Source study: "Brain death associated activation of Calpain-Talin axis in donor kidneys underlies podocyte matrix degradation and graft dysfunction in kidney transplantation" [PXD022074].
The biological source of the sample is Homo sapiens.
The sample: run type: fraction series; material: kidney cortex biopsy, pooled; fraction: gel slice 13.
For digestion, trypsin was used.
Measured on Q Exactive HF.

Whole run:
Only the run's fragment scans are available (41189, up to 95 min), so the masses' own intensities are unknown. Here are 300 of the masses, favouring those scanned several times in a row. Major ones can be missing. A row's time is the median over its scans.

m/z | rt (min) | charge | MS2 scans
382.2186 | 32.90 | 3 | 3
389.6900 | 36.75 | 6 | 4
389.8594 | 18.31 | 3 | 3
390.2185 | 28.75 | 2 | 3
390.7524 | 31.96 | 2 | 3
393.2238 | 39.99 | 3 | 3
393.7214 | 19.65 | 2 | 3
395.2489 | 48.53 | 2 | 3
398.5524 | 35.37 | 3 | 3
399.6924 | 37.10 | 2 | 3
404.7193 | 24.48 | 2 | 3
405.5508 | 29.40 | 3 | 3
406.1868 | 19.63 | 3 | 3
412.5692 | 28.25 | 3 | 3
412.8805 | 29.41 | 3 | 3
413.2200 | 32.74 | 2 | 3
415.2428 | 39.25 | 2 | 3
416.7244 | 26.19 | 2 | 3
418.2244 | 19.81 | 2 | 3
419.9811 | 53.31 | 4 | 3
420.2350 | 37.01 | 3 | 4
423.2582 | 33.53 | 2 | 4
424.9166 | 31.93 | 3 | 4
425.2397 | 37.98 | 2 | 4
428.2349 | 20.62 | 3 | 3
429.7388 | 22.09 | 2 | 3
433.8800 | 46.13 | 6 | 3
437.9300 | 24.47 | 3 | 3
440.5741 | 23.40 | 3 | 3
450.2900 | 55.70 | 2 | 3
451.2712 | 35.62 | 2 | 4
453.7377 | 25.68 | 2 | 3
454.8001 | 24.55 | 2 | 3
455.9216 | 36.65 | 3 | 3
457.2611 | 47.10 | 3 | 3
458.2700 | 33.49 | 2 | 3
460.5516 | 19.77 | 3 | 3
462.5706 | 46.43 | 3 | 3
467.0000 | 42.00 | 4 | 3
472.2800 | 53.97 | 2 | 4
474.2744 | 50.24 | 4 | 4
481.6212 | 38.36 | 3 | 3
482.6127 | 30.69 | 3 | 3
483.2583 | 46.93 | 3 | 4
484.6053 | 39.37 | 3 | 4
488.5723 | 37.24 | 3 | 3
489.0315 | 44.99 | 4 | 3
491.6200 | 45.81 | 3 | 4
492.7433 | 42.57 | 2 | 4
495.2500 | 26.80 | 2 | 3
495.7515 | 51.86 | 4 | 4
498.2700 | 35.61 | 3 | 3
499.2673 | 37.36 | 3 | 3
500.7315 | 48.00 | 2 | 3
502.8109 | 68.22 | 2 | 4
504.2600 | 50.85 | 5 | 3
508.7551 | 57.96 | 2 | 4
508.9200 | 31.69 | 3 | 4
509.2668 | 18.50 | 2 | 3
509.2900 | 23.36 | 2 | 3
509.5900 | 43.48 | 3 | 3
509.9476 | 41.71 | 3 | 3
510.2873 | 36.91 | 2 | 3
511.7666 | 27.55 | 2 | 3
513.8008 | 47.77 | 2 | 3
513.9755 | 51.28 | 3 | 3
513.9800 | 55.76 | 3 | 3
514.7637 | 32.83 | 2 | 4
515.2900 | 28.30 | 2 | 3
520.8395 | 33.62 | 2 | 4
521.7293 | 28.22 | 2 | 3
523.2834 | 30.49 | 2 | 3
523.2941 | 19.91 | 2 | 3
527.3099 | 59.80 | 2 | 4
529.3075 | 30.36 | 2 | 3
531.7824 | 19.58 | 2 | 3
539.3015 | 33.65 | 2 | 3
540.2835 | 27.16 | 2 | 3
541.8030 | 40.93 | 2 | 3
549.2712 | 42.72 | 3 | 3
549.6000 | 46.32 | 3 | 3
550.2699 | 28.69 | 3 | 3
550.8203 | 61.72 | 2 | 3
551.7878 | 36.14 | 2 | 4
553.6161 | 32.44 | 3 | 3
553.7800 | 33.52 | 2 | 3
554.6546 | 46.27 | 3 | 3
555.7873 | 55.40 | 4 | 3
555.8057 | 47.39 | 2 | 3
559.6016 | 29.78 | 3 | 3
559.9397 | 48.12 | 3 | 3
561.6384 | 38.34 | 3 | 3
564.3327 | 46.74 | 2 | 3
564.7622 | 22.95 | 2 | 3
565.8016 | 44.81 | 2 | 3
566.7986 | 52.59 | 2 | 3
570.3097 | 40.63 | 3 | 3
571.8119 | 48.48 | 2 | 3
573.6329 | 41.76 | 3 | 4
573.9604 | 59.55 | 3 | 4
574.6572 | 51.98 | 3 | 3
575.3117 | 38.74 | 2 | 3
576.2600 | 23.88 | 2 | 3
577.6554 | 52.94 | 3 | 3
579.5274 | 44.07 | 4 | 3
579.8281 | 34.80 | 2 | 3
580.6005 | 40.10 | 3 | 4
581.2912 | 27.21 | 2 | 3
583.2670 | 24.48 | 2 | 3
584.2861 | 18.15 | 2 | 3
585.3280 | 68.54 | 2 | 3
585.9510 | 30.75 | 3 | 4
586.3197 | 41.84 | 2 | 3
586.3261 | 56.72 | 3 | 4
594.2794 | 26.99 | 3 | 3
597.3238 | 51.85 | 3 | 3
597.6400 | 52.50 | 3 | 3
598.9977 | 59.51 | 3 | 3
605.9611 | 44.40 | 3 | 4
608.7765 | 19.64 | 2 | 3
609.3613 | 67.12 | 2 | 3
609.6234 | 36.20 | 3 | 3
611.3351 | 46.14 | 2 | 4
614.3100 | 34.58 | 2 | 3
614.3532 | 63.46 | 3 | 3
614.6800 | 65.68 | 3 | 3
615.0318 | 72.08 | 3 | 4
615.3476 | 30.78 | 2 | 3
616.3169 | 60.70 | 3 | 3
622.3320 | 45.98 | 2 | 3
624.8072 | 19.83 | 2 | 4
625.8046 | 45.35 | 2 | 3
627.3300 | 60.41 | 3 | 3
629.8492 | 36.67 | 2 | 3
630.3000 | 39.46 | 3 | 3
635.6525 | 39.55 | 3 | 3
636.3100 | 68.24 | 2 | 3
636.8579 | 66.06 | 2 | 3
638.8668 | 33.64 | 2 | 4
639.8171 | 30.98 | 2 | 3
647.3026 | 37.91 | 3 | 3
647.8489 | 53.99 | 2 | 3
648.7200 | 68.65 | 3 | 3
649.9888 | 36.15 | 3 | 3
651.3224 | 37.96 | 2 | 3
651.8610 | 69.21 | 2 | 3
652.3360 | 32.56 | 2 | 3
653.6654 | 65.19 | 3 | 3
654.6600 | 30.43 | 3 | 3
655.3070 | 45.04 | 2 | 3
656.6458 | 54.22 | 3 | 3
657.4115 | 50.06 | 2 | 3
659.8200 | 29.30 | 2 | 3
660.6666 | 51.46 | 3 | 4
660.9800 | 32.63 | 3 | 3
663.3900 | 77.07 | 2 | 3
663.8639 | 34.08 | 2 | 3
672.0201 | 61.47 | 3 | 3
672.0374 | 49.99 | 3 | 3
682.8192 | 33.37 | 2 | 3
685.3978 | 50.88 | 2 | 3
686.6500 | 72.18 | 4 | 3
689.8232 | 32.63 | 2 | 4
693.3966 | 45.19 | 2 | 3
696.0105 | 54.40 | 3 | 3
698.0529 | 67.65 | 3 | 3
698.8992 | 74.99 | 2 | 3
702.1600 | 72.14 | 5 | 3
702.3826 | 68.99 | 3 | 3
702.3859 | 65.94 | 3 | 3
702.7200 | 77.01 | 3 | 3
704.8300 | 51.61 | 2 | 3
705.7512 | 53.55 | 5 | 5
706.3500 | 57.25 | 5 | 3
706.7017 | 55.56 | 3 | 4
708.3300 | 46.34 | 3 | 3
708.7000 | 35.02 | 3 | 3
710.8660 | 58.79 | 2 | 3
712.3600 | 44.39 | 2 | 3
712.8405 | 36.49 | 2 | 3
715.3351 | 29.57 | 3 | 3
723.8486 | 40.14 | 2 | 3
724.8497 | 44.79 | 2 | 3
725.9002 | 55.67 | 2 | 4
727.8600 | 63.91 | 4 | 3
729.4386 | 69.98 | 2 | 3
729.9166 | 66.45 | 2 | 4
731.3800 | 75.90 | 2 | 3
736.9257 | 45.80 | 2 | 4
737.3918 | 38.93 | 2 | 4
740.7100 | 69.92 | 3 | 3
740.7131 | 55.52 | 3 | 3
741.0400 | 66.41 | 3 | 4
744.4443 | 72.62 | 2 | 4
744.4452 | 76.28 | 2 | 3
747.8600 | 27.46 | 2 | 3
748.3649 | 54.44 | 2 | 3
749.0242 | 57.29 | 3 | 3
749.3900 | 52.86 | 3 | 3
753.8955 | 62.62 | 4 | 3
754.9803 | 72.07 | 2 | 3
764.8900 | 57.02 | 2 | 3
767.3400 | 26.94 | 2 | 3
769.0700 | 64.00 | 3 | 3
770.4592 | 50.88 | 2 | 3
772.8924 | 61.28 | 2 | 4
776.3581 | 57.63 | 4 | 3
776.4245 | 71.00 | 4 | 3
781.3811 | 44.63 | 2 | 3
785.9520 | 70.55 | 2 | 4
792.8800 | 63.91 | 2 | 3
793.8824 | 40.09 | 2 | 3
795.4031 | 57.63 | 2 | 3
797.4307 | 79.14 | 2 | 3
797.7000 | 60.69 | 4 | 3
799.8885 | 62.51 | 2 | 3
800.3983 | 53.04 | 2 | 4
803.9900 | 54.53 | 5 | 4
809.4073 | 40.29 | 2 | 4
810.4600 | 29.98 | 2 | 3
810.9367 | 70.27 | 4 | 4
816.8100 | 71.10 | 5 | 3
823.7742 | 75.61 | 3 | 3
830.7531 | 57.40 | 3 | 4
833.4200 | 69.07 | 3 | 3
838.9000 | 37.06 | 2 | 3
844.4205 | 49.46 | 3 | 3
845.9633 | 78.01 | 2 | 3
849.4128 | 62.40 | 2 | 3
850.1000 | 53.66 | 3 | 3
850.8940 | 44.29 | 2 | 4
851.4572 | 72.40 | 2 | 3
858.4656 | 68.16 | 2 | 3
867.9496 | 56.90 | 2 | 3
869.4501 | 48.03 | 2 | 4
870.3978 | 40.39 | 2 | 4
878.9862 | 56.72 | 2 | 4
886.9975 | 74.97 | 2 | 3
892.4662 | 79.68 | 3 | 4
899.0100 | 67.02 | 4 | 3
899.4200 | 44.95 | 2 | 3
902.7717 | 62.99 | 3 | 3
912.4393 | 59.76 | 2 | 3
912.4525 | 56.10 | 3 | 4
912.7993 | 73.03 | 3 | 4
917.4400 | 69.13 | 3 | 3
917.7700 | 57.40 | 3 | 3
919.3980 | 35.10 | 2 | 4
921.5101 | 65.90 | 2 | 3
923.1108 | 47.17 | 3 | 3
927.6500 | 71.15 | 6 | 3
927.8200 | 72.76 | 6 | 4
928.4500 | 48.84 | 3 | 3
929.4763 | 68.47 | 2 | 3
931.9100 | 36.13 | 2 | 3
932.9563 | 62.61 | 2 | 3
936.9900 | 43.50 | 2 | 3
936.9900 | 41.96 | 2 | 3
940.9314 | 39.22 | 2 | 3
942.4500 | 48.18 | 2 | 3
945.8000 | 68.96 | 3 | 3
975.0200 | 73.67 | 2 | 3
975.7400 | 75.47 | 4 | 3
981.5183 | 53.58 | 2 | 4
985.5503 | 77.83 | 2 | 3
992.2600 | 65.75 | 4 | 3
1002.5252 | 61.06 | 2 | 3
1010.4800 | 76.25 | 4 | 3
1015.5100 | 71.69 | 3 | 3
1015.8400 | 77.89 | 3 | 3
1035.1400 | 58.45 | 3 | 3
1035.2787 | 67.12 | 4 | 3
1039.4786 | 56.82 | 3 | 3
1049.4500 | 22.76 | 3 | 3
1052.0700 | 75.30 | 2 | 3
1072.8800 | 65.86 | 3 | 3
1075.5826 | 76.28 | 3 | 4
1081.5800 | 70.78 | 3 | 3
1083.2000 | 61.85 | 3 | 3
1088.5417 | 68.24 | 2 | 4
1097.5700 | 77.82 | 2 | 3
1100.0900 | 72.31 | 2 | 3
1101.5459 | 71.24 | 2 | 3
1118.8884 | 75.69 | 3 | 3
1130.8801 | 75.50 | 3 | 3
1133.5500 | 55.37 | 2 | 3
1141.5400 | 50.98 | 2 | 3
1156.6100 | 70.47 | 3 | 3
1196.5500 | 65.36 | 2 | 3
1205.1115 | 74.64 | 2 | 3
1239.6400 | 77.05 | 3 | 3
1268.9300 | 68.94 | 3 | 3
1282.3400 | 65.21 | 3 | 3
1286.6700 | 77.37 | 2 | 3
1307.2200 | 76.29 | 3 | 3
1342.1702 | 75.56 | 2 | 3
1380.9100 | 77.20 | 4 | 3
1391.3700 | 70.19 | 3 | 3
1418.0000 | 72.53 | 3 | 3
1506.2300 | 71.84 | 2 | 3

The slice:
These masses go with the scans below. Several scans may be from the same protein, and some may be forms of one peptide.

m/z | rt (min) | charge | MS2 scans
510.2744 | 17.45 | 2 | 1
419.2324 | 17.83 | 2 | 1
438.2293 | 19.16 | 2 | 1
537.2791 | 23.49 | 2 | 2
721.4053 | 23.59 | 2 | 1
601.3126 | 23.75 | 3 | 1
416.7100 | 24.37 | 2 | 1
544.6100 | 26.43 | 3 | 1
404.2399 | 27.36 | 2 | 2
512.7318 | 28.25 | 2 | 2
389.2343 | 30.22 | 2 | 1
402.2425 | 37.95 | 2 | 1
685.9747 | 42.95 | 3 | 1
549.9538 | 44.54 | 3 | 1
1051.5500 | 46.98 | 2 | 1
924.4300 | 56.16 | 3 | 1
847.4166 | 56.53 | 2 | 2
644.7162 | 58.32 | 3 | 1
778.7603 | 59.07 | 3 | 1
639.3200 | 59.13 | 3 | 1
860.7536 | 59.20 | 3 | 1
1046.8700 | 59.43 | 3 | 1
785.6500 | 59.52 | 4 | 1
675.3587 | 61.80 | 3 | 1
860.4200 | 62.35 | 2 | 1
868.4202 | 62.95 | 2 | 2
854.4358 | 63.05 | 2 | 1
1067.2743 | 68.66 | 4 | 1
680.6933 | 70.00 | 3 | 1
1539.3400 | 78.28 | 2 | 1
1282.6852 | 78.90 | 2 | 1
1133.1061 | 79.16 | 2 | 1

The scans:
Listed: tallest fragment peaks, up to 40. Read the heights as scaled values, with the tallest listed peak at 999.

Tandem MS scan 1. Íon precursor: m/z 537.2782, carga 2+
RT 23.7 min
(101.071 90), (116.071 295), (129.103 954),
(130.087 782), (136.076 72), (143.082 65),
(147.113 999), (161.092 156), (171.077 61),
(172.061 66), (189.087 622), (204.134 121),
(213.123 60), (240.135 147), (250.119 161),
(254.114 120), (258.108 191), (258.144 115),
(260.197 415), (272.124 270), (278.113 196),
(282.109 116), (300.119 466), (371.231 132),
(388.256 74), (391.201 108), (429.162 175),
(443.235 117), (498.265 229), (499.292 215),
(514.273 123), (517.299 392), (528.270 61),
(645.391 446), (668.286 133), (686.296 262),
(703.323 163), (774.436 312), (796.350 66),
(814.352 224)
What each peak is: 101.071 [imm. Q]; 129.103 [y1-H2O]; 130.087 [y1-NH3]; 143.082 [a1]; 147.113 [y1]; 171.077 [b1]; 240.135 [EK-H2O internal]; 258.108 [EQ internal]; 258.144 [EK internal]; 260.197 [y2]; 272.124 [a2]; 282.109 [b2-H2O]; 300.119 [b2]; 371.231 [y3-NH3]; 388.256 [y3]; 429.162 [b3]; 443.235 [y7-H2O++]; 499.292 [y4-H2O]; 517.299 [y4]; 528.270 [precursor-H2O++]; 645.391 [y5]; 668.286 [b5-H2O]; 686.296 [b5]; 774.436 [y6]; 796.350 [b6-H2O]; 814.352 [b6]
Call: [Acetyl]-QEEKEQIK (prob. 90%)
From: Keratin, type II cuticular Hb3 (KRT83, P78385) (or a close relative), a common contaminant

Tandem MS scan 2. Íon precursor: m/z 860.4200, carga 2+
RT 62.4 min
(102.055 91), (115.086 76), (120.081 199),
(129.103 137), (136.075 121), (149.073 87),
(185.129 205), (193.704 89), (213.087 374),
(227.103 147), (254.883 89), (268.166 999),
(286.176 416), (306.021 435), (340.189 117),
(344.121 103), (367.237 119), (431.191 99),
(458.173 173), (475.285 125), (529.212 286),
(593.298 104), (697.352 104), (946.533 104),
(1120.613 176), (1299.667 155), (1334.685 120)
What each peak is: 129.103 [y1-H2O]; 213.087 [b2]; 268.166 [ATI-H2O internal]; 286.176 [ATI internal]; 344.121 [b3]; 458.173 [b5]; 475.285 [y5]; 529.212 [b6]; 1120.613 [y11]
Call: [Delta:H(2)C(2)]-ADMGGAATIC[Carbamidomethyl]SAIVSAAK (prob. 40%)
From: Cytosol aminopeptidase (LAP3, P28838), if the peptide is right

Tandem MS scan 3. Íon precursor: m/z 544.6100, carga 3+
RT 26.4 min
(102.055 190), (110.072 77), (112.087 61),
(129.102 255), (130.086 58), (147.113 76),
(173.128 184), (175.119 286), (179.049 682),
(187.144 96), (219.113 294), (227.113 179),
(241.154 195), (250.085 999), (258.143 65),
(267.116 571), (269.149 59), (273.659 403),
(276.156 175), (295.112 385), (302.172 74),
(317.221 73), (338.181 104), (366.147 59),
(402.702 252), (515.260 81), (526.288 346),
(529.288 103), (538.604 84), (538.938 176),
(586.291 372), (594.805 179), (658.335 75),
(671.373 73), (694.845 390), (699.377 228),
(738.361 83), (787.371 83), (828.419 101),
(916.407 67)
What each peak is: 102.055 [imm. E]; 112.087 [imm. R-NH3]; 175.119 [y1]; 227.113 [b2-NH3]; 273.659 [y4++]; 338.181 [y5++]; 402.702 [y6++]; 515.260 [b5]; 529.288 [y4-NH3]; 538.604 [precursor-H2O+++]; 538.938 [precursor-NH3+++]; 586.291 [b6]; 594.805 [y10++]; 658.335 [y5-NH3]; 694.845 [y12++]; 699.377 [b7]; 787.371 [y6-NH3]; 828.419 [b8]; 916.407 [y7-NH3]
Call: SRAEAALEEESRQR (prob. 99%)
From: SWI/SNF-related matrix-associated actin-dependent regulator of chromatin subfamily E member 1 (SMARCE1, Q969G3)

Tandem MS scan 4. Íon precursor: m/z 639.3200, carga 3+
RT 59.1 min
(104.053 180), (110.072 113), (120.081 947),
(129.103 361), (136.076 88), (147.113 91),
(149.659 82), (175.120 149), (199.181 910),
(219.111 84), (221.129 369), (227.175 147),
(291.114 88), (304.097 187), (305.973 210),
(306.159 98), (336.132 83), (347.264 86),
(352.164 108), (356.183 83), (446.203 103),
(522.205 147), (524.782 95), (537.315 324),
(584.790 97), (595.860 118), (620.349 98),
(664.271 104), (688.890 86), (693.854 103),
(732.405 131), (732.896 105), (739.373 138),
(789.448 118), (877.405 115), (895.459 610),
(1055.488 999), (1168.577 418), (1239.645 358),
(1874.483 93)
What each peak is: 104.053 [imm. M]; 120.081 [imm. F]; 175.120 [y1]; 199.181 [a2]; 219.111 [FA internal]; 227.175 [b2]; 304.097 [DGM internal]; 537.315 [y4]; 584.790 [y10++]; 693.854 [y12++]; 739.373 [y6]; 895.459 [y8]; 1055.488 [y9]; 1168.577 [y10]
Call: ILDGMFAIC[Carbamidomethyl]GVSDSKFR (prob. 99%)
From: Histidine--tRNA ligase, cytoplasmic (HARS1, P12081)

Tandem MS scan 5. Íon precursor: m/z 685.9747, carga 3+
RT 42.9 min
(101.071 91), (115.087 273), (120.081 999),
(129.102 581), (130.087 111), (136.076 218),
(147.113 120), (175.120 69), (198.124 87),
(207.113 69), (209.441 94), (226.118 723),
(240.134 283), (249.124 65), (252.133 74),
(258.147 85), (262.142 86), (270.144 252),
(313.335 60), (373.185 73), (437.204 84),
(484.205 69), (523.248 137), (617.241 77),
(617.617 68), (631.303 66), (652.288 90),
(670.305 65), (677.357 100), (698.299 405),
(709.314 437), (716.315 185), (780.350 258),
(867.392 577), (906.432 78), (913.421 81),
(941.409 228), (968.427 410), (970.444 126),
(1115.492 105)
What each peak is: 101.071 [imm. Q]; 120.081 [imm. F]; 129.102 [y1-H2O]; 130.087 [y1-NH3]; 147.113 [y1]; 198.124 [PQ-CO internal]; 226.118 [PQ internal]; 240.134 [b2-H2O]; 249.124 [FT internal]; 258.147 [b2]; 262.142 [y2]; 373.185 [PQF internal]; 484.205 [b4-H2O]; 523.248 [y4]; 617.241 [b5]; 652.288 [y5]; 698.299 [b6-H2O]; 709.314 [y6]; 716.315 [b6]; 780.350 [y7]; 867.392 [y8]; 913.421 [a8]; 941.409 [b8]; 968.427 [y9]; 1115.492 [y10]
Call: EKEDDVPQFTSAGENFDK (prob. 99%)
From: Cytosol aminopeptidase (LAP3, P28838)

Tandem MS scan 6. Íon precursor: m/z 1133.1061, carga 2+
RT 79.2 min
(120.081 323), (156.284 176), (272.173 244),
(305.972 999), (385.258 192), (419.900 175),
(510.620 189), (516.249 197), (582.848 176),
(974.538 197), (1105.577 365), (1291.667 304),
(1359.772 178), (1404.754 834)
What each peak is: 120.081 [imm. F]; 272.173 [y2]; 385.258 [y3]; 516.249 [b5-H2O]; 974.538 [b9]; 1105.577 [y9]; 1291.667 [b12]; 1404.754 [y12]
Call: GFESILDVLSVMYINAQLPR (prob. 90%)
From: MTOR-associated protein MEAK7 (MEAK7, Q6P9B6)

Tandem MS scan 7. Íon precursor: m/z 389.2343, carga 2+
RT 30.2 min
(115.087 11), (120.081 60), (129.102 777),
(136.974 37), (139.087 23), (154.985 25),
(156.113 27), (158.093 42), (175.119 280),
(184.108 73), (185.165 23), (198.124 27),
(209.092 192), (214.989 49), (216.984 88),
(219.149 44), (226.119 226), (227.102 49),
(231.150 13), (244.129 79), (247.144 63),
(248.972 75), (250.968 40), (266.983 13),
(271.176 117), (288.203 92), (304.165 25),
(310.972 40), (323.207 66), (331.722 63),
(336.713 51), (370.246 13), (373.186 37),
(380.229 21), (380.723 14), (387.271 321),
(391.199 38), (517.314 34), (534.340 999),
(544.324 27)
What each peak is: 120.081 [imm. F]; 129.102 [a2]; 139.087 [b2-H2O]; 158.093 [y1-NH3]; 175.119 [y1]; 219.149 [FV-CO internal]; 226.119 [b3-H2O]; 244.129 [b3]; 247.144 [FV internal]; 271.176 [y2-NH3]; 288.203 [y2]; 370.246 [y3-NH3]; 373.186 [b4-H2O]; 380.229 [precursor-H2O++]; 380.723 [precursor-NH3++]; 387.271 [y3]; 391.199 [b4]; 517.314 [y4-NH3]; 534.340 [y4]
Call: GVSFVLR (prob. 95%)
From: T-cell-interacting, activating receptor on myeloid cells protein 1 (TARM1, B6A8C7)

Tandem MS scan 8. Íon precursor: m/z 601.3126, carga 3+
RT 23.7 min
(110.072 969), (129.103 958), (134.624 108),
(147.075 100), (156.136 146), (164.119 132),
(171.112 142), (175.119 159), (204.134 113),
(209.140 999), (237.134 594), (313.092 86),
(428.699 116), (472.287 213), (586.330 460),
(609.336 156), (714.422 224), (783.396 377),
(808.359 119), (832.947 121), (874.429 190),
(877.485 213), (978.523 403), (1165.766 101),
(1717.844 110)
What each peak is: 110.072 [imm. H]; 175.119 [y1]; 209.140 [a2]; 237.134 [b2]; 472.287 [y4]; 586.330 [y5]; 609.336 [y10-NH3++]; 714.422 [y6]; 783.396 [y13++]; 877.485 [y7]; 978.523 [y8]
Call: HVTDDQKTYKNPSLR (prob. 99%)
From: Adenylyl cyclase-associated protein 2 (CAP2, P40123)

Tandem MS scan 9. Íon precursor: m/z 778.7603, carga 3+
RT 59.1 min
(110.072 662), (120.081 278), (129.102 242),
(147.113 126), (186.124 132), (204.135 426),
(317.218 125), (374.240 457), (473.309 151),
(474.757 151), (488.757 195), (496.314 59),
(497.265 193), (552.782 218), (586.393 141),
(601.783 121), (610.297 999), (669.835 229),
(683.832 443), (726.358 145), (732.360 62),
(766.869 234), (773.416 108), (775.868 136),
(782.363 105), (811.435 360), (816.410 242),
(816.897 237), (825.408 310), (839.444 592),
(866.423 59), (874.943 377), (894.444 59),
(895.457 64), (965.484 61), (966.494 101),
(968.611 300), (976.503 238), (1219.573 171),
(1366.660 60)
What each peak is: 110.072 [imm. H]; 120.081 [imm. F]; 129.102 [y1-H2O]; 147.113 [y1]; 186.124 [y2-H2O]; 204.135 [y2]; 317.218 [y3]; 374.240 [y4]; 473.309 [y5]; 488.757 [b8++]; 496.314 [PSVVL internal]; 552.782 [b9++]; 586.393 [y6]; 601.783 [b10-NH3++]; 610.297 [b10++]; 683.832 [b11++]; 726.358 [b6]; 732.360 [b12++]; 766.869 [b13-H2O++]; 775.868 [b13++]; 816.410 [b14-H2O++]; 816.897 [b14-NH3++]; 825.408 [b14++]; 839.444 [b7]; 866.423 [b15-NH3++]; 874.943 [b15++]; 968.611 [y10]; 976.503 [b8]; 1366.660 [b11]
Call: TRTFYGLHQDFPSVVLVGLGK (prob. 99%)
From: Cytosol aminopeptidase (LAP3, P28838)

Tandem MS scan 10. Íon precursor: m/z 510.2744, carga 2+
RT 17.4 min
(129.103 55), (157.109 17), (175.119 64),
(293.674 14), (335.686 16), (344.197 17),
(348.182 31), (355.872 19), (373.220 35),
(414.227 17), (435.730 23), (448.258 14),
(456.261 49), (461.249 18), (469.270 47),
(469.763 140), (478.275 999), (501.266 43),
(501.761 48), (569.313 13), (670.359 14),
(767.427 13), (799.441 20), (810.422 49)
What each peak is: 157.109 [y1-H2O]; 175.119 [y1]; 293.674 [y5++]; 335.686 [y6-NH3++]; 344.197 [y6++]; 373.220 [y3]; 478.275 [precursor-CH4SO++]; 501.266 [precursor-H2O++]; 501.761 [precursor-NH3++]; 569.313 [y5-NH3]; 670.359 [y6-NH3]
Call: KGM[Oxidation]TGRPTR (prob. 90%)
From: Cytosol aminopeptidase (LAP3, P28838)

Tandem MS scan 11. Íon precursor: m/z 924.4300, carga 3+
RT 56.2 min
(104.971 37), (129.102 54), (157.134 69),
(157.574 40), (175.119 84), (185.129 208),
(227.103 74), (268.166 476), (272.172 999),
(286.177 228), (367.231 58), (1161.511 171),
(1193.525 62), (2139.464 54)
What each peak is: 157.134 [a2]; 175.119 [y1]; 185.129 [b2]; 227.103 [PE internal]; 268.166 [b3-H2O]; 272.172 [y2]; 286.177 [b3]; 367.231 [b4-H2O]; 1193.525 [y20++]
Call: ALTVPELTQQMFDSKNMM[Oxidation]AAC[Carbamidomethyl]DPR via the M+1 peak (prob. 25%); else ALTVPELTQQMFDSKNM[Oxidation]MAAC[Carbamidomethyl]DPR via the M+1 peak (prob. 20%); else ALTVPELTQQM[Oxidation]FDSKNMMAAC[Carbamidomethyl]DPR via the M+1 peak (prob. 15%)
From: Tubulin beta-2A chain (TUBB2A, Q13885) (or a close relative), if the peptide is right

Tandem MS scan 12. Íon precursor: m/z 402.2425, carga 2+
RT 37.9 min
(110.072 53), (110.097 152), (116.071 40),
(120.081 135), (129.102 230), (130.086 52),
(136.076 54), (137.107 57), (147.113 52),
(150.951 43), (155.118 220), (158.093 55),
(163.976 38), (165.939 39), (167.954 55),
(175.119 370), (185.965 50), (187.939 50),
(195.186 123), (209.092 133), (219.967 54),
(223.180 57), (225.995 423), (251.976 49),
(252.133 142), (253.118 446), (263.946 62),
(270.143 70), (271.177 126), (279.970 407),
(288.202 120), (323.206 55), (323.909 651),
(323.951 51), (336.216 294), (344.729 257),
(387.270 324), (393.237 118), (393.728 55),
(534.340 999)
Compared with scan 7, this peptide measures about 26.02 Da heavier. Shared peaks include that scan's y1, y2, y3 and y4. Moved by the same mass: scan 7's b3 to 270.143.
What each peak is: 120.081 [imm. F]; 155.118 [a2]; 158.093 [y1-NH3]; 175.119 [y1]; 252.133 [b3-H2O]; 270.143 [b3]; 271.177 [y2-NH3]; 288.202 [y2]; 387.270 [y3]; 393.237 [precursor-H2O++]; 393.728 [precursor-NH3++]; 534.340 [y4]
Call: [Delta:H(2)C(2)]-GVSFVLR (prob. 85%)
From: T-cell-interacting, activating receptor on myeloid cells protein 1 (TARM1, B6A8C7)

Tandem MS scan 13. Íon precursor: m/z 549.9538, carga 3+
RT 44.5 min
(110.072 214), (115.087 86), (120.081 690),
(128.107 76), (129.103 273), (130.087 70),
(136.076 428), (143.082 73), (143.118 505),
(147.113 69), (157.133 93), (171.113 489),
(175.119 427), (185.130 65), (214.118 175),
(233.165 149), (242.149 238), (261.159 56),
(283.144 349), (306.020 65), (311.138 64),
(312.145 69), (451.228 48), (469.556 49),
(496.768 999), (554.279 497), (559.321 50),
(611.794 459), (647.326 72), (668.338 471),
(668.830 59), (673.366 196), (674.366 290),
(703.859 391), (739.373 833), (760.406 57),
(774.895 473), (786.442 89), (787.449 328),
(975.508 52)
What each peak is: 115.087 [AA-CO internal]; 120.081 [imm. F]; 143.082 [AA internal]; 143.118 [a2]; 157.133 [AL-CO internal]; 171.113 [b2]; 175.119 [y1]; 185.130 [AL internal]; 214.118 [AAA internal]; 242.149 [b3]; 451.228 [y3]; 496.768 [y9++]; 554.279 [y10++]; 611.794 [y11++]; 647.326 [y5-NH3]; 668.338 [y12++]; 703.859 [y13++]; 739.373 [y14++]; 760.406 [y6-NH3]; 774.895 [y15++]; 975.508 [y9-NH3]
Call: VAAALDDGSALGRFER (prob. 99%)
From: Thymidine phosphorylase (TYMP, P19971)

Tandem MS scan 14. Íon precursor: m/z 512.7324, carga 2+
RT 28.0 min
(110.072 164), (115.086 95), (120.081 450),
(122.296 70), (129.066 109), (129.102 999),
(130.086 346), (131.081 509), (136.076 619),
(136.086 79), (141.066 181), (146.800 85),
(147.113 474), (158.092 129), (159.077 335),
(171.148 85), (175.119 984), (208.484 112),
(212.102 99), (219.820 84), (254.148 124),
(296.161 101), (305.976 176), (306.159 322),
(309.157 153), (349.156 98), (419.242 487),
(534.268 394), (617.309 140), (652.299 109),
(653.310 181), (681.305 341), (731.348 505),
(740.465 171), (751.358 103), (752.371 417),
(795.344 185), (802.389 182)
What each peak is: 131.081 [a2]; 141.066 [b2-H2O]; 158.092 [y1-NH3]; 159.077 [b2]; 175.119 [y1]; 212.102 [b3-H2O]; 306.159 [y2]; 419.242 [y3]; 534.268 [y4]; 617.309 [y5-CH4SO]; 681.305 [y5]; 731.348 [y6-CH4SO]; 795.344 [y6]; 802.389 [y7-CH4SO]
Call: ASANM[Oxidation]DLMR (prob. 99%)
From: Cytosol aminopeptidase (LAP3, P28838)

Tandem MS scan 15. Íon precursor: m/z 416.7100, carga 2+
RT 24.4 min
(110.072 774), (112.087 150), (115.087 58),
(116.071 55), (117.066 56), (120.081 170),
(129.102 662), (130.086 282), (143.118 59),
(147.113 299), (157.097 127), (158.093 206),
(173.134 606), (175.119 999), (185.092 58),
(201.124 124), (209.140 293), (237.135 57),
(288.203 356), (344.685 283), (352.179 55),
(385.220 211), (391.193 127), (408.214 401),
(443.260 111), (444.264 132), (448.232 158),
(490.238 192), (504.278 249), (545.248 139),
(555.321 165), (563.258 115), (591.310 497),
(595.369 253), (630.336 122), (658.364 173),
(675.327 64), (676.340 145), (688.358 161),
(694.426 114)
What each peak is: 112.087 [imm. R-NH3]; 117.066 [a2]; 158.093 [y1-NH3]; 175.119 [y1]; 344.685 [y6++]; 391.193 [y3]; 504.278 [y4]; 591.310 [y5]; 688.358 [y6]
Call: GSPSLSER (prob. 90%)
From: Epididymis-specific alpha-mannosidase (MAN2B2, Q9Y2E5)

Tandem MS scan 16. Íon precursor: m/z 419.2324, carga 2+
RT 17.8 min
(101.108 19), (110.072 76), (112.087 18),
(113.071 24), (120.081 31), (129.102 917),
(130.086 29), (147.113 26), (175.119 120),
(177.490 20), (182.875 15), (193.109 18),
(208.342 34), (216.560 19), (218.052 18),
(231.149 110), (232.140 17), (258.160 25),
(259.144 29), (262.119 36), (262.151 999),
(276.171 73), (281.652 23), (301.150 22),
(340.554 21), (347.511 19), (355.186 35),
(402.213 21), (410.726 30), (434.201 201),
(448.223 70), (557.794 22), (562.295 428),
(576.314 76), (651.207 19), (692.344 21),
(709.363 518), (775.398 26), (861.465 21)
What each peak is: 101.108 [a1]; 112.087 [imm. R-NH3]; 120.081 [imm. F]; 175.119 [y1]; 231.149 [b4++]; 258.160 [b2-H2O]; 259.144 [b2-NH3]; 262.151 [y2]; 276.171 [b2]; 281.652 [y5++]; 301.150 [KGD internal]; 355.186 [y6++]; 434.201 [y4]; 448.223 [FKGD internal]; 562.295 [y5]; 576.314 [b5]; 709.363 [y6]
Call: KFKGDSR (prob. 99%)
From: Polypyrimidine tract-binding protein 1 (PTBP1, P26599)

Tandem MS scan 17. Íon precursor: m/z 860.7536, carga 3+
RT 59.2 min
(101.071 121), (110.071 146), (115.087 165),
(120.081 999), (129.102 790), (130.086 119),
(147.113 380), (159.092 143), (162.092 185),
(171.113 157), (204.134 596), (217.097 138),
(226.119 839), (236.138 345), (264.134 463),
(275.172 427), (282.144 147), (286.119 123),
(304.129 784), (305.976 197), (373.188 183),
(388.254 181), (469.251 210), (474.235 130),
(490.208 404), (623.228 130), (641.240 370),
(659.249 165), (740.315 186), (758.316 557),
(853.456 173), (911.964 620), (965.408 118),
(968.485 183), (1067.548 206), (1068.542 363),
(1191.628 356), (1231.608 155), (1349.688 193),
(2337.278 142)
What each peak is: 101.071 [imm. Q]; 120.081 [imm. F]; 129.102 [y1-H2O]; 130.086 [y1-NH3]; 147.113 [y1]; 204.134 [y2]; 226.119 [PQ internal]; 275.172 [y3]; 282.144 [b2-H2O]; 373.188 [PQF internal]; 388.254 [y4]; 474.235 [PQFT internal]; 641.240 [b5-H2O]; 659.249 [b5]; 740.315 [b6-H2O]; 758.316 [b6]; 911.964 [y17++]; 965.408 [b8-H2O]; 1191.628 [y11]; 1349.688 [y13]
Call: [Acetyl]-EKEDDVPQFTSAGENFDKLLAGK (prob. 40%)
From: Cytosol aminopeptidase (LAP3, P28838), if the peptide is right

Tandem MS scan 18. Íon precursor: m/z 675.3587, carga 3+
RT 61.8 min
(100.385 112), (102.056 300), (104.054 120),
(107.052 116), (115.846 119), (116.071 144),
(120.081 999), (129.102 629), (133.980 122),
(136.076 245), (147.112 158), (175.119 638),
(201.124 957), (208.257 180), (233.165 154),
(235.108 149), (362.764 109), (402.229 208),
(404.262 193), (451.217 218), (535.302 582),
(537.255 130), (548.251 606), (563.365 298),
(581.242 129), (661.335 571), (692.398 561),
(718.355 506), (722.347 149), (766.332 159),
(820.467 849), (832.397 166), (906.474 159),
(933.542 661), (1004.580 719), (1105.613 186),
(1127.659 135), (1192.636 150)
What each peak is: 102.056 [imm. E]; 104.054 [imm. M]; 120.081 [imm. F]; 175.119 [y1]; 402.229 [y6-NH3++]; 548.251 [b5]; 563.365 [y4]; 661.335 [b6]; 692.398 [y5]; 718.355 [b7]; 820.467 [y6]; 832.397 [b8]; 933.542 [y7]; 1004.580 [y8]; 1105.613 [y9]
Call: [Delta:H(2)C(2)]-MAATFIGNSTAIQELFKR (prob. 85%)
From: Tubulin beta-4A chain (TUBB4A, P04350)

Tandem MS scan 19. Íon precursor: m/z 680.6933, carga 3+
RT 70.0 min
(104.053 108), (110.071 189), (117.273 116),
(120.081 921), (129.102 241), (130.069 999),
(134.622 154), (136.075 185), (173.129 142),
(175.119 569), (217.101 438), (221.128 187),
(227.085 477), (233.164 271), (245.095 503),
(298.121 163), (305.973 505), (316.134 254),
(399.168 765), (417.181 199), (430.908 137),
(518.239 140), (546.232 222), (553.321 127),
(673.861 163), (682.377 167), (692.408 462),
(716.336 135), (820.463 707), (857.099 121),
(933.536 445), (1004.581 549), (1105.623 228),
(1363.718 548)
Against scan 18, the neutral mass is about 16.00 Da heavier. Recurring here: that scan's y1, y5, y6, y7, y8 and y9.
What each peak is: 104.053 [imm. M]; 120.081 [imm. F]; 175.119 [y1]; 217.101 [a2]; 227.085 [b2-H2O]; 245.095 [b2]; 298.121 [b3-H2O]; 316.134 [b3]; 399.168 [b4-H2O]; 417.181 [b4]; 546.232 [b5-H2O]; 553.321 [y9++]; 673.861 [y12-NH3++]; 682.377 [y12++]; 692.408 [y5]; 716.336 [b7-H2O]; 820.463 [y6]; 933.536 [y7]; 1004.581 [y8]; 1105.623 [y9]; 1363.718 [y12]
Call: [Acetyl]-MAATFIGNSTAIQELFKR (prob. 85%)
From: Tubulin beta-4A chain (TUBB4A, P04350)

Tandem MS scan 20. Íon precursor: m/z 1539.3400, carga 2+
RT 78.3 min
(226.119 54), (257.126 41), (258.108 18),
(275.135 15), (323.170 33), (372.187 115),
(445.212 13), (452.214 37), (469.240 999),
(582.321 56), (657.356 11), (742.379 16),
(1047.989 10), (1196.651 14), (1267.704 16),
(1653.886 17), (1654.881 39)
What each peak is: 226.119 [PQ internal]; 257.126 [y2-H2O]; 258.108 [y2-NH3]; 275.135 [y2]; 323.170 [PPQ internal]; 372.187 [y3]; 452.214 [y4-NH3]; 469.240 [y4]; 582.321 [y5]; 657.356 [PFAELV internal]; 1196.651 [b11]; 1267.704 [b12]; 1653.886 [b16]; 1654.881 [b16 isotope]
Call: ALQEALVLSDRAPFAAPSPFAELVLPPQQ via the M+2 peak (prob. 90%)
From: Thymidine phosphorylase (TYMP, P19971)

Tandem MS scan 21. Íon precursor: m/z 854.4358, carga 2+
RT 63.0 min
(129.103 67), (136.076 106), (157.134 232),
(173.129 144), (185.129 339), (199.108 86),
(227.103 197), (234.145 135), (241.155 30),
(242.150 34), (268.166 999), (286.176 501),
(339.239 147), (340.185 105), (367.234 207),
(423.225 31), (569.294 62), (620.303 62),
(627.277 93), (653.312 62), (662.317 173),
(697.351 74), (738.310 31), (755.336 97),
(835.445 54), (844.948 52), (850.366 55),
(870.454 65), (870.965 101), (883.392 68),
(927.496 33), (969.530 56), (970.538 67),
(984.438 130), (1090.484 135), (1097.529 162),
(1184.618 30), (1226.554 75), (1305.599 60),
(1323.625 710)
What each peak is: 129.103 [y1-H2O]; 157.134 [a2]; 185.129 [b2]; 199.108 [PE-CO internal]; 227.103 [PE internal]; 234.145 [y2]; 268.166 [b3-H2O]; 286.176 [b3]; 340.185 [PEL internal]; 367.234 [b4-H2O]; 569.294 [PELTQ internal]; 627.277 [y5]; 653.312 [y11-H2O++]; 662.317 [y11++]; 697.351 [PELTQQ internal]; 738.310 [y6-NH3]; 755.336 [y6]; 883.392 [y7]; 984.438 [y8]; 1097.529 [y9]; 1323.625 [y11]
Call: ALTVPELTQQMFDSK (prob. 98%)
From: Tubulin beta-2A chain (TUBB2A, Q13885) (or a close relative)

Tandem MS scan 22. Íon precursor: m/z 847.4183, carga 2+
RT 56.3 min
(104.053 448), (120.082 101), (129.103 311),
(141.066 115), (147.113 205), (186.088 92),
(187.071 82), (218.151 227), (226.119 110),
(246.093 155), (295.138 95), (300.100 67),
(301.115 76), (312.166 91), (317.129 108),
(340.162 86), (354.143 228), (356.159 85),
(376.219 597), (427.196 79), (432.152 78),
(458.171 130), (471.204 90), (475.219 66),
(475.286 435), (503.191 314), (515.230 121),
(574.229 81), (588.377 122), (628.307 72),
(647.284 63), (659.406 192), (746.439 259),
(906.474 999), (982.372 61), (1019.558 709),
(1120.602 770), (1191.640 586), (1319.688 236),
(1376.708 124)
What each peak is: 104.053 [imm. M]; 129.103 [y1-H2O]; 147.113 [y1]; 186.088 [GGA internal]; 187.071 [b2]; 218.151 [y2]; 300.100 [b3-H2O]; 317.129 [MGGA internal]; 376.219 [y4]; 432.152 [b5]; 475.286 [y5]; 503.191 [b6]; 574.229 [b7]; 588.377 [y6]; 659.406 [y7]; 746.439 [y8]; 906.474 [y9]; 1019.558 [y10]; 1120.602 [y11]; 1191.640 [y12]; 1319.688 [y14]; 1376.708 [y15]
Call: ADMGGAATIC[Carbamidomethyl]SAIVSAAK (prob. 99%)
From: Cytosol aminopeptidase (LAP3, P28838)

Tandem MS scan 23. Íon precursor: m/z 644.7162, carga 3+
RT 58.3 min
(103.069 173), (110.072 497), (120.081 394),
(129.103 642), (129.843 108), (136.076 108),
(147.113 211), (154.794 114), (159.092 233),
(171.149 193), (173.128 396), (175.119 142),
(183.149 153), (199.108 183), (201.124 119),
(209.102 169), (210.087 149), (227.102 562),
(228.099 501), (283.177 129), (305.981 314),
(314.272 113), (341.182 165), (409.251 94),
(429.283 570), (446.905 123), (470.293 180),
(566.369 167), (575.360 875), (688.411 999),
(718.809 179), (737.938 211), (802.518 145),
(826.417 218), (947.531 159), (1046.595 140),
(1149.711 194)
What each peak is: 110.072 [imm. H]; 120.081 [imm. F]; 129.103 [y1-H2O]; 147.113 [y1]; 173.128 [SI-CO internal]; 199.108 [PE-CO internal]; 201.124 [SI internal]; 227.102 [PE internal]; 228.099 [b3-H2O]; 283.177 [PGK internal]; 341.182 [b4-H2O]; 429.283 [y4]; 470.293 [y8++]; 575.360 [y10++]; 688.411 [y12++]; 737.938 [y13++]; 802.518 [y7]; 1149.711 [y10]
Call: GTSIVVPEPLHFLLPGKK (prob. 90%)
From: Ufm1-specific protease 2 (UFSP2, Q9NUQ7)

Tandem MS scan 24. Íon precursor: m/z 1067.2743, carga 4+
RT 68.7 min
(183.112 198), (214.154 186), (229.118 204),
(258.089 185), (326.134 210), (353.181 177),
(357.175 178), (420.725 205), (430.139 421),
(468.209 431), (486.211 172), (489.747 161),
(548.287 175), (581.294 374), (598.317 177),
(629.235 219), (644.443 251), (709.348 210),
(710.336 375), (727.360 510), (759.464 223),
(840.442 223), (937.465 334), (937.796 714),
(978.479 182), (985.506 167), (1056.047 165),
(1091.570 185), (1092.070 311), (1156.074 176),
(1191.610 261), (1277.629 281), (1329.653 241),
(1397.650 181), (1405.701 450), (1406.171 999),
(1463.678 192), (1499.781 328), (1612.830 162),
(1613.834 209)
What each peak is: 214.154 [a2]; 229.118 [DL internal]; 258.089 [PC[Carbamidomethyl] internal]; 353.181 [b3-NH3]; 357.175 [IQD internal]; 430.139 [DPC[Carbamidomethyl]G internal]; 468.209 [b4-NH3]; 581.294 [b5-NH3]; 598.317 [b5]; 629.235 [PC[Carbamidomethyl]GDAQ internal]; 644.443 [y5]; 709.348 [b6-H2O]; 710.336 [b6-NH3]; 727.360 [b6]; 759.464 [y6]; 840.442 [b7]; 937.465 [y26+++]; 937.796 [y26+++ isotope]; 1056.047 [y19++]; 1091.570 [y20++]; 1092.070 [y20++ isotope]; 1329.653 [y10]; 1405.701 [y26++]; 1499.781 [y12]; 1612.830 [y13]; 1613.834 [y13 isotope]
Call: QIQDLELSSVEVDPC[Carbamidomethyl]GDAQAAAEGAVLGLYEYDDLKQKK (prob. 90%)
From: Cytosol aminopeptidase (LAP3, P28838)

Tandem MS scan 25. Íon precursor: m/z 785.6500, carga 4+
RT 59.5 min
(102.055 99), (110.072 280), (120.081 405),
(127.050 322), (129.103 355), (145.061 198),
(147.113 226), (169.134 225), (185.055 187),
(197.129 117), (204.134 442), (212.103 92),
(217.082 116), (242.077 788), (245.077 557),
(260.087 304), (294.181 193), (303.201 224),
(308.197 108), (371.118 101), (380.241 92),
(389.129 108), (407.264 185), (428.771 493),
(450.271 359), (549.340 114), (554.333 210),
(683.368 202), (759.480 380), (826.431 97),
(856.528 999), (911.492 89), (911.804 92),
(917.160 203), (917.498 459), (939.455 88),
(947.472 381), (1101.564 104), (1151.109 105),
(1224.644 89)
What each peak is: 102.055 [imm. E]; 110.072 [imm. H]; 120.081 [imm. F]; 127.050 [b2-H2O]; 129.103 [y1-H2O]; 145.061 [b2]; 147.113 [y1]; 169.134 [PV-CO internal]; 197.129 [PV internal]; 204.134 [y2]; 217.082 [DE-CO internal]; 242.077 [b3-H2O]; 245.077 [DE internal]; 260.087 [b3]; 294.181 [PPV internal]; 303.201 [y3]; 308.197 [PPL internal]; 371.118 [b4-H2O]; 380.241 [y7++]; 389.129 [b4]; 407.264 [PPLV internal]; 428.771 [y8++]; 450.271 [y4]; 549.340 [y5]; 554.333 [PPVFL internal]; 759.480 [y7]; 856.528 [y8]; 917.498 [y25+++]
Call: GSDEPPVFLEIHYKGSPN[Deamidated]ANEPPLVFVGK via the M+1 peak (prob. 40%); else GSDEPPVFLEIHYKGSPNAN[Deamidated]EPPLVFVGK via the M+1 peak (prob. 30%); else GSDEPPVFLEIHYKGSPNANEPPLVFVGK via the M+2 peak (prob. 20%)
From: Cytosol aminopeptidase (LAP3, P28838)

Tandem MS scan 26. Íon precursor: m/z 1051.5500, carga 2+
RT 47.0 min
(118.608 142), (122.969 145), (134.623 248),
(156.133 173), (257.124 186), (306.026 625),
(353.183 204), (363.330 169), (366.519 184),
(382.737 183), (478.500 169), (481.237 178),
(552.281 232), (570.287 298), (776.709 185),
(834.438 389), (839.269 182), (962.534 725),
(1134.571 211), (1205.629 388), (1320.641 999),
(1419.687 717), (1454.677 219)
What each peak is: 257.124 [QQ internal]; 353.183 [b3-H2O]; 481.237 [b4-H2O]; 552.281 [b5-H2O]; 570.287 [b5]; 834.438 [y8]; 962.534 [y9]; 1134.571 [y11]; 1205.629 [y12]; 1320.641 [y13]; 1419.687 [b14-NH3]
Call: EIQQALVDAGDKPATFVGSR (prob. 90%)
From: Ufm1-specific protease 2 (UFSP2, Q9NUQ7)

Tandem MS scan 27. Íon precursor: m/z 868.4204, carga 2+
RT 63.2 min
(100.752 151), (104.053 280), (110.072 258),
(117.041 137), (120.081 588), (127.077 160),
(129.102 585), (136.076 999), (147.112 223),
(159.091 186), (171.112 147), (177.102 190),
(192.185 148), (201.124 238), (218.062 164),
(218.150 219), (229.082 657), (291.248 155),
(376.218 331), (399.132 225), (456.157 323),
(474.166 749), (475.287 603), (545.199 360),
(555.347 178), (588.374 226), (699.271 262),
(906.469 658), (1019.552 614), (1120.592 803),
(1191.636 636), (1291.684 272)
Against scan 22, this peptide measures about 42.00 Da heavier. The peaks in common include that scan's y2, y4, y5, y6, y9, y10, y11 and y12. Moved by the same mass: that scan's b2 to 229.082, b5 to 474.166, b6 to 545.199.
What each peak is: 104.053 [imm. M]; 129.102 [y1-H2O]; 147.112 [y1]; 201.124 [y2-NH3]; 218.150 [y2]; 229.082 [b2]; 376.218 [y4]; 399.132 [b4-H2O]; 456.157 [b5-H2O]; 474.166 [b5]; 475.287 [y5]; 545.199 [b6]; 588.374 [y6]; 699.271 [b8-H2O]; 906.469 [y9]; 1019.552 [y10]; 1120.592 [y11]; 1191.636 [y12]
Call: [Acetyl]-ADMGGAATIC[Carbamidomethyl]SAIVSAAK (prob. 80%)
From: Cytosol aminopeptidase (LAP3, P28838), if the peptide is right

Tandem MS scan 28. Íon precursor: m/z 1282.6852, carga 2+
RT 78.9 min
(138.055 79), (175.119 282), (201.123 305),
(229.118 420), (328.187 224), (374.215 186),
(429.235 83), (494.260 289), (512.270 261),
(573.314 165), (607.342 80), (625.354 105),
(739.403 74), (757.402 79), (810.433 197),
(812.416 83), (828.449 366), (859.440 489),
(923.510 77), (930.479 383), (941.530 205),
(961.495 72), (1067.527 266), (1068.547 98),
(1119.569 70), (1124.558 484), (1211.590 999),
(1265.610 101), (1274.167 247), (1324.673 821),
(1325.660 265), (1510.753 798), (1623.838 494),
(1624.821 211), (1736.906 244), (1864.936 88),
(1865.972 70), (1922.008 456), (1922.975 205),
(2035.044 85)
What each peak is: 175.119 [y1]; 201.123 [a2]; 229.118 [b2]; 328.187 [b3]; 374.215 [y4]; 429.235 [b4]; 512.270 [b5-H2O]; 573.314 [y6]; 625.354 [b6-H2O]; 739.403 [b8-H2O]; 810.433 [b9-H2O]; 812.416 [y16++]; 828.449 [b9]; 859.440 [y9]; 930.479 [y10]; 941.530 [b10]; 1067.527 [y11]; 1124.558 [y12]; 1211.590 [y13]; 1274.167 [precursor-NH3++]; 1324.673 [y14]; 1510.753 [y15]; 1623.838 [y16]; 1736.906 [y17]; 1922.008 [y20]
Call: DLVTTLGGALLWLSGHAGTQAQGAAR (prob. 99%)
From: Thymidine phosphorylase (TYMP, P19971)

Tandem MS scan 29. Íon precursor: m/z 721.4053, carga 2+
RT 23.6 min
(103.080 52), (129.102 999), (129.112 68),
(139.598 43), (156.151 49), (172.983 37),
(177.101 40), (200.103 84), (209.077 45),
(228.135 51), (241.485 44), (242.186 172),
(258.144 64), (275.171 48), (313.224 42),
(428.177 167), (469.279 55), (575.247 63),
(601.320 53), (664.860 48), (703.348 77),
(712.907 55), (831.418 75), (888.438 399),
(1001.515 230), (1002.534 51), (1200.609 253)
What each peak is: 129.102 [y1-H2O]; 200.103 [AQ internal]; 242.186 [b2]; 258.144 [y2-NH3]; 275.171 [y2]; 313.224 [b3]; 601.320 [y5-H2O]; 664.860 [y12++]; 831.418 [y7]; 888.438 [y8]; 1001.515 [y9]; 1200.609 [y11]
Call: LKAQLGPDESKQK (prob. 99%)
From: Histidine--tRNA ligase, cytoplasmic (HARS1, P12081)

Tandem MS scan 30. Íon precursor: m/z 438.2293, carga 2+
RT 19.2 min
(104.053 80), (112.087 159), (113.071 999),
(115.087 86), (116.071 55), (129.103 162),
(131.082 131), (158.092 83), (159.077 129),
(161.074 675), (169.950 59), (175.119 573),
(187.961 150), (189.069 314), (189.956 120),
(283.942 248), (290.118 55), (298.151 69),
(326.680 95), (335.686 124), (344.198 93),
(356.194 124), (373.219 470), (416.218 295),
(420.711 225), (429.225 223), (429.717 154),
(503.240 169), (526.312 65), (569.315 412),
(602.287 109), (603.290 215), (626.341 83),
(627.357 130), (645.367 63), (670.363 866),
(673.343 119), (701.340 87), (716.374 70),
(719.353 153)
Against scan 10, the neutral mass is about 144.09 Da lighter. Recurring here: scan 10's y1, y3 and y6++.
What each peak is: 104.053 [imm. M]; 112.087 [imm. R-NH3]; 131.082 [TG-CO internal]; 158.092 [y1-NH3]; 159.077 [TG internal]; 161.074 [a2]; 175.119 [y1]; 189.069 [b2]; 290.118 [b3]; 335.686 [y6-NH3++]; 344.198 [y6++]; 356.194 [y3-NH3]; 373.219 [y3]; 429.225 [precursor-H2O++]; 429.717 [precursor-NH3++]; 503.240 [b5]; 569.315 [y5-NH3]; 670.363 [y6-NH3]; 673.343 [a7]; 701.340 [b7]
Call: GMTGRPTR (prob. 90%)
From: Cytosol aminopeptidase (LAP3, P28838)

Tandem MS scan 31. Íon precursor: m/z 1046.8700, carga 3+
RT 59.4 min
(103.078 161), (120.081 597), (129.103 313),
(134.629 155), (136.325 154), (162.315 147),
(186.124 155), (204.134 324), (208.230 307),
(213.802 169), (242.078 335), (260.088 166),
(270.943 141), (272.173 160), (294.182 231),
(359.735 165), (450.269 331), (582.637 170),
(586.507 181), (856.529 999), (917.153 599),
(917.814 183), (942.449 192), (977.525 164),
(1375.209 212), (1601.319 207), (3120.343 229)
What each peak is: 120.081 [imm. F]; 129.103 [y1-H2O]; 186.124 [y2-H2O]; 204.134 [y2]; 242.078 [b3-H2O]; 260.088 [b3]; 294.182 [PPV internal]; 450.269 [y4]; 856.529 [y8]; 942.449 [b9]; 977.525 [y18++]
Call: GSDEPPVFLEIHYKGSPNANEPPLVFVGK via the M+1 peak (prob. 55%)
From: Cytosol aminopeptidase (LAP3, P28838), if the peptide is right

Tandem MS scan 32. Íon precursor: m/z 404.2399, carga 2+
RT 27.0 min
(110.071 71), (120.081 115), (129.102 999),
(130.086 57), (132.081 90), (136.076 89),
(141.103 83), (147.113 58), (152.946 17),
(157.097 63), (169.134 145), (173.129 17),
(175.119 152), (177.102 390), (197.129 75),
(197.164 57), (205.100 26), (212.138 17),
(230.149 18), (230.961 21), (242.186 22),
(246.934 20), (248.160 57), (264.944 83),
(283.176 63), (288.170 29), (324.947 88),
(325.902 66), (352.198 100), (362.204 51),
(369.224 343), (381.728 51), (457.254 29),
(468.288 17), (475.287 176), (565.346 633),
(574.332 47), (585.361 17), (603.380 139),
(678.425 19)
What each peak is: 120.081 [imm. F]; 129.102 [y1-H2O]; 130.086 [y1-NH3]; 147.113 [y1]; 177.102 [a2]; 205.100 [b2]; 362.204 [y3]; 475.287 [y4]; 574.332 [b5]; 603.380 [y5]
Call: GFKIQSK (prob. 98%)
From: Zinc finger protein 770 (ZNF770, Q6IQ21)

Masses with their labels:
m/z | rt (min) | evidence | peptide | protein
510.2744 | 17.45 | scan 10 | KGM[Oxidation]TGRPTR | LAP3
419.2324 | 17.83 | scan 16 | KFKGDSR | PTBP1
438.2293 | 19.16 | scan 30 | GMTGRPTR | LAP3
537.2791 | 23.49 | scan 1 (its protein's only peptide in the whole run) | [Acetyl]-QEEKEQIK | KRT83 (or a close relative), a contaminant (rests on one peptide)
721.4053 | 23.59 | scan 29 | LKAQLGPDESKQK | HARS1
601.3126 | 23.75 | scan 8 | HVTDDQKTYKNPSLR | CAP2
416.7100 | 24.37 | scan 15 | GSPSLSER | MAN2B2
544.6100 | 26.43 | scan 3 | SRAEAALEEESRQR | SMARCE1
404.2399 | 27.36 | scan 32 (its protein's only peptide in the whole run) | GFKIQSK | ZNF770 (rests on one peptide)
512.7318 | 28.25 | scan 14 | ASANM[Oxidation]DLMR | LAP3
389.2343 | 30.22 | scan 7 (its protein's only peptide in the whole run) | GVSFVLR | TARM1 (rests on one peptide)
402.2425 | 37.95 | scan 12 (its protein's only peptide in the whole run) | [Delta:H(2)C(2)]-GVSFVLR | TARM1 (rests on one peptide)
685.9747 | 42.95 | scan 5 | EKEDDVPQFTSAGENFDK | LAP3
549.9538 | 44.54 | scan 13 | VAAALDDGSALGRFER | TYMP
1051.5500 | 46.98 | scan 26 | EIQQALVDAGDKPATFVGSR | UFSP2
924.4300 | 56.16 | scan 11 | ALTVPELTQQMFDSKNMM[Oxidation]AAC[Carbamidomethyl]DPR via the M+1 peak (only a guess) | TUBB2A (or a close relative), if the peptide is right
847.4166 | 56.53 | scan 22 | ADMGGAATIC[Carbamidomethyl]SAIVSAAK | LAP3
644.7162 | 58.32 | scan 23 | GTSIVVPEPLHFLLPGKK | UFSP2
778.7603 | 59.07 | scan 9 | TRTFYGLHQDFPSVVLVGLGK | LAP3
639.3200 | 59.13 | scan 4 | ILDGMFAIC[Carbamidomethyl]GVSDSKFR | HARS1
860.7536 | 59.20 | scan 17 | [Acetyl]-EKEDDVPQFTSAGENFDKLLAGK (only a guess) | LAP3, if the peptide is right
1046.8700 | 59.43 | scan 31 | GSDEPPVFLEIHYKGSPNANEPPLVFVGK via the M+1 peak (uncertain) | LAP3, if the peptide is right
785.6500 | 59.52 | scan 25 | GSDEPPVFLEIHYKGSPN[Deamidated]ANEPPLVFVGK via the M+1 peak (uncertain) | LAP3
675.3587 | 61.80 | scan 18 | [Delta:H(2)C(2)]-MAATFIGNSTAIQELFKR | TUBB4A
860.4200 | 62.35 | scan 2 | [Delta:H(2)C(2)]-ADMGGAATIC[Carbamidomethyl]SAIVSAAK (only a guess) | LAP3, if the peptide is right
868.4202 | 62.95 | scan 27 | [Acetyl]-ADMGGAATIC[Carbamidomethyl]SAIVSAAK (uncertain) | LAP3, if the peptide is right
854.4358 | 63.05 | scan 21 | ALTVPELTQQMFDSK | TUBB2A (or a close relative)
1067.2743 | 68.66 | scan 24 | QIQDLELSSVEVDPC[Carbamidomethyl]GDAQAAAEGAVLGLYEYDDLKQKK | LAP3
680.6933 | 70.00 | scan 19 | [Acetyl]-MAATFIGNSTAIQELFKR | TUBB4A
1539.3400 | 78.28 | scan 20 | ALQEALVLSDRAPFAAPSPFAELVLPPQQ via the M+2 peak | TYMP
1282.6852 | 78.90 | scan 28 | DLVTTLGGALLWLSGHAGTQAQGAAR | TYMP
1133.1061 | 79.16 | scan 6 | GFESILDVLSVMYINAQLPR | MEAK7

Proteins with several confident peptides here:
- Scans 4 and 29: 2 peptides of Histidine--tRNA ligase, cytoplasmic (HARS1, P12081). These scans cover residues 41-53 and 216-232 of its 509 residues.
- Scans 5, 9, 10, 14, 22, 24, 25 and 30: 8 peptides of Cytosol aminopeptidase (LAP3, P28838). These scans cover residues 44-61, 83-103, 131-169, 254-282, 295-321 and 497-505 of its 519 residues. Scans 2, 17, 27 and 31 may belong here too.
- Scans 13, 20 and 28: 3 peptides of Thymidine phosphorylase (TYMP, P19971). These scans cover residues 304-345 and 454-482 of its 482 residues.
- Scans 23 and 26: 2 peptides of Ufm1-specific protease 2 (UFSP2, Q9NUQ7). These scans cover residues 190-207 and 329-348 of its 469 residues.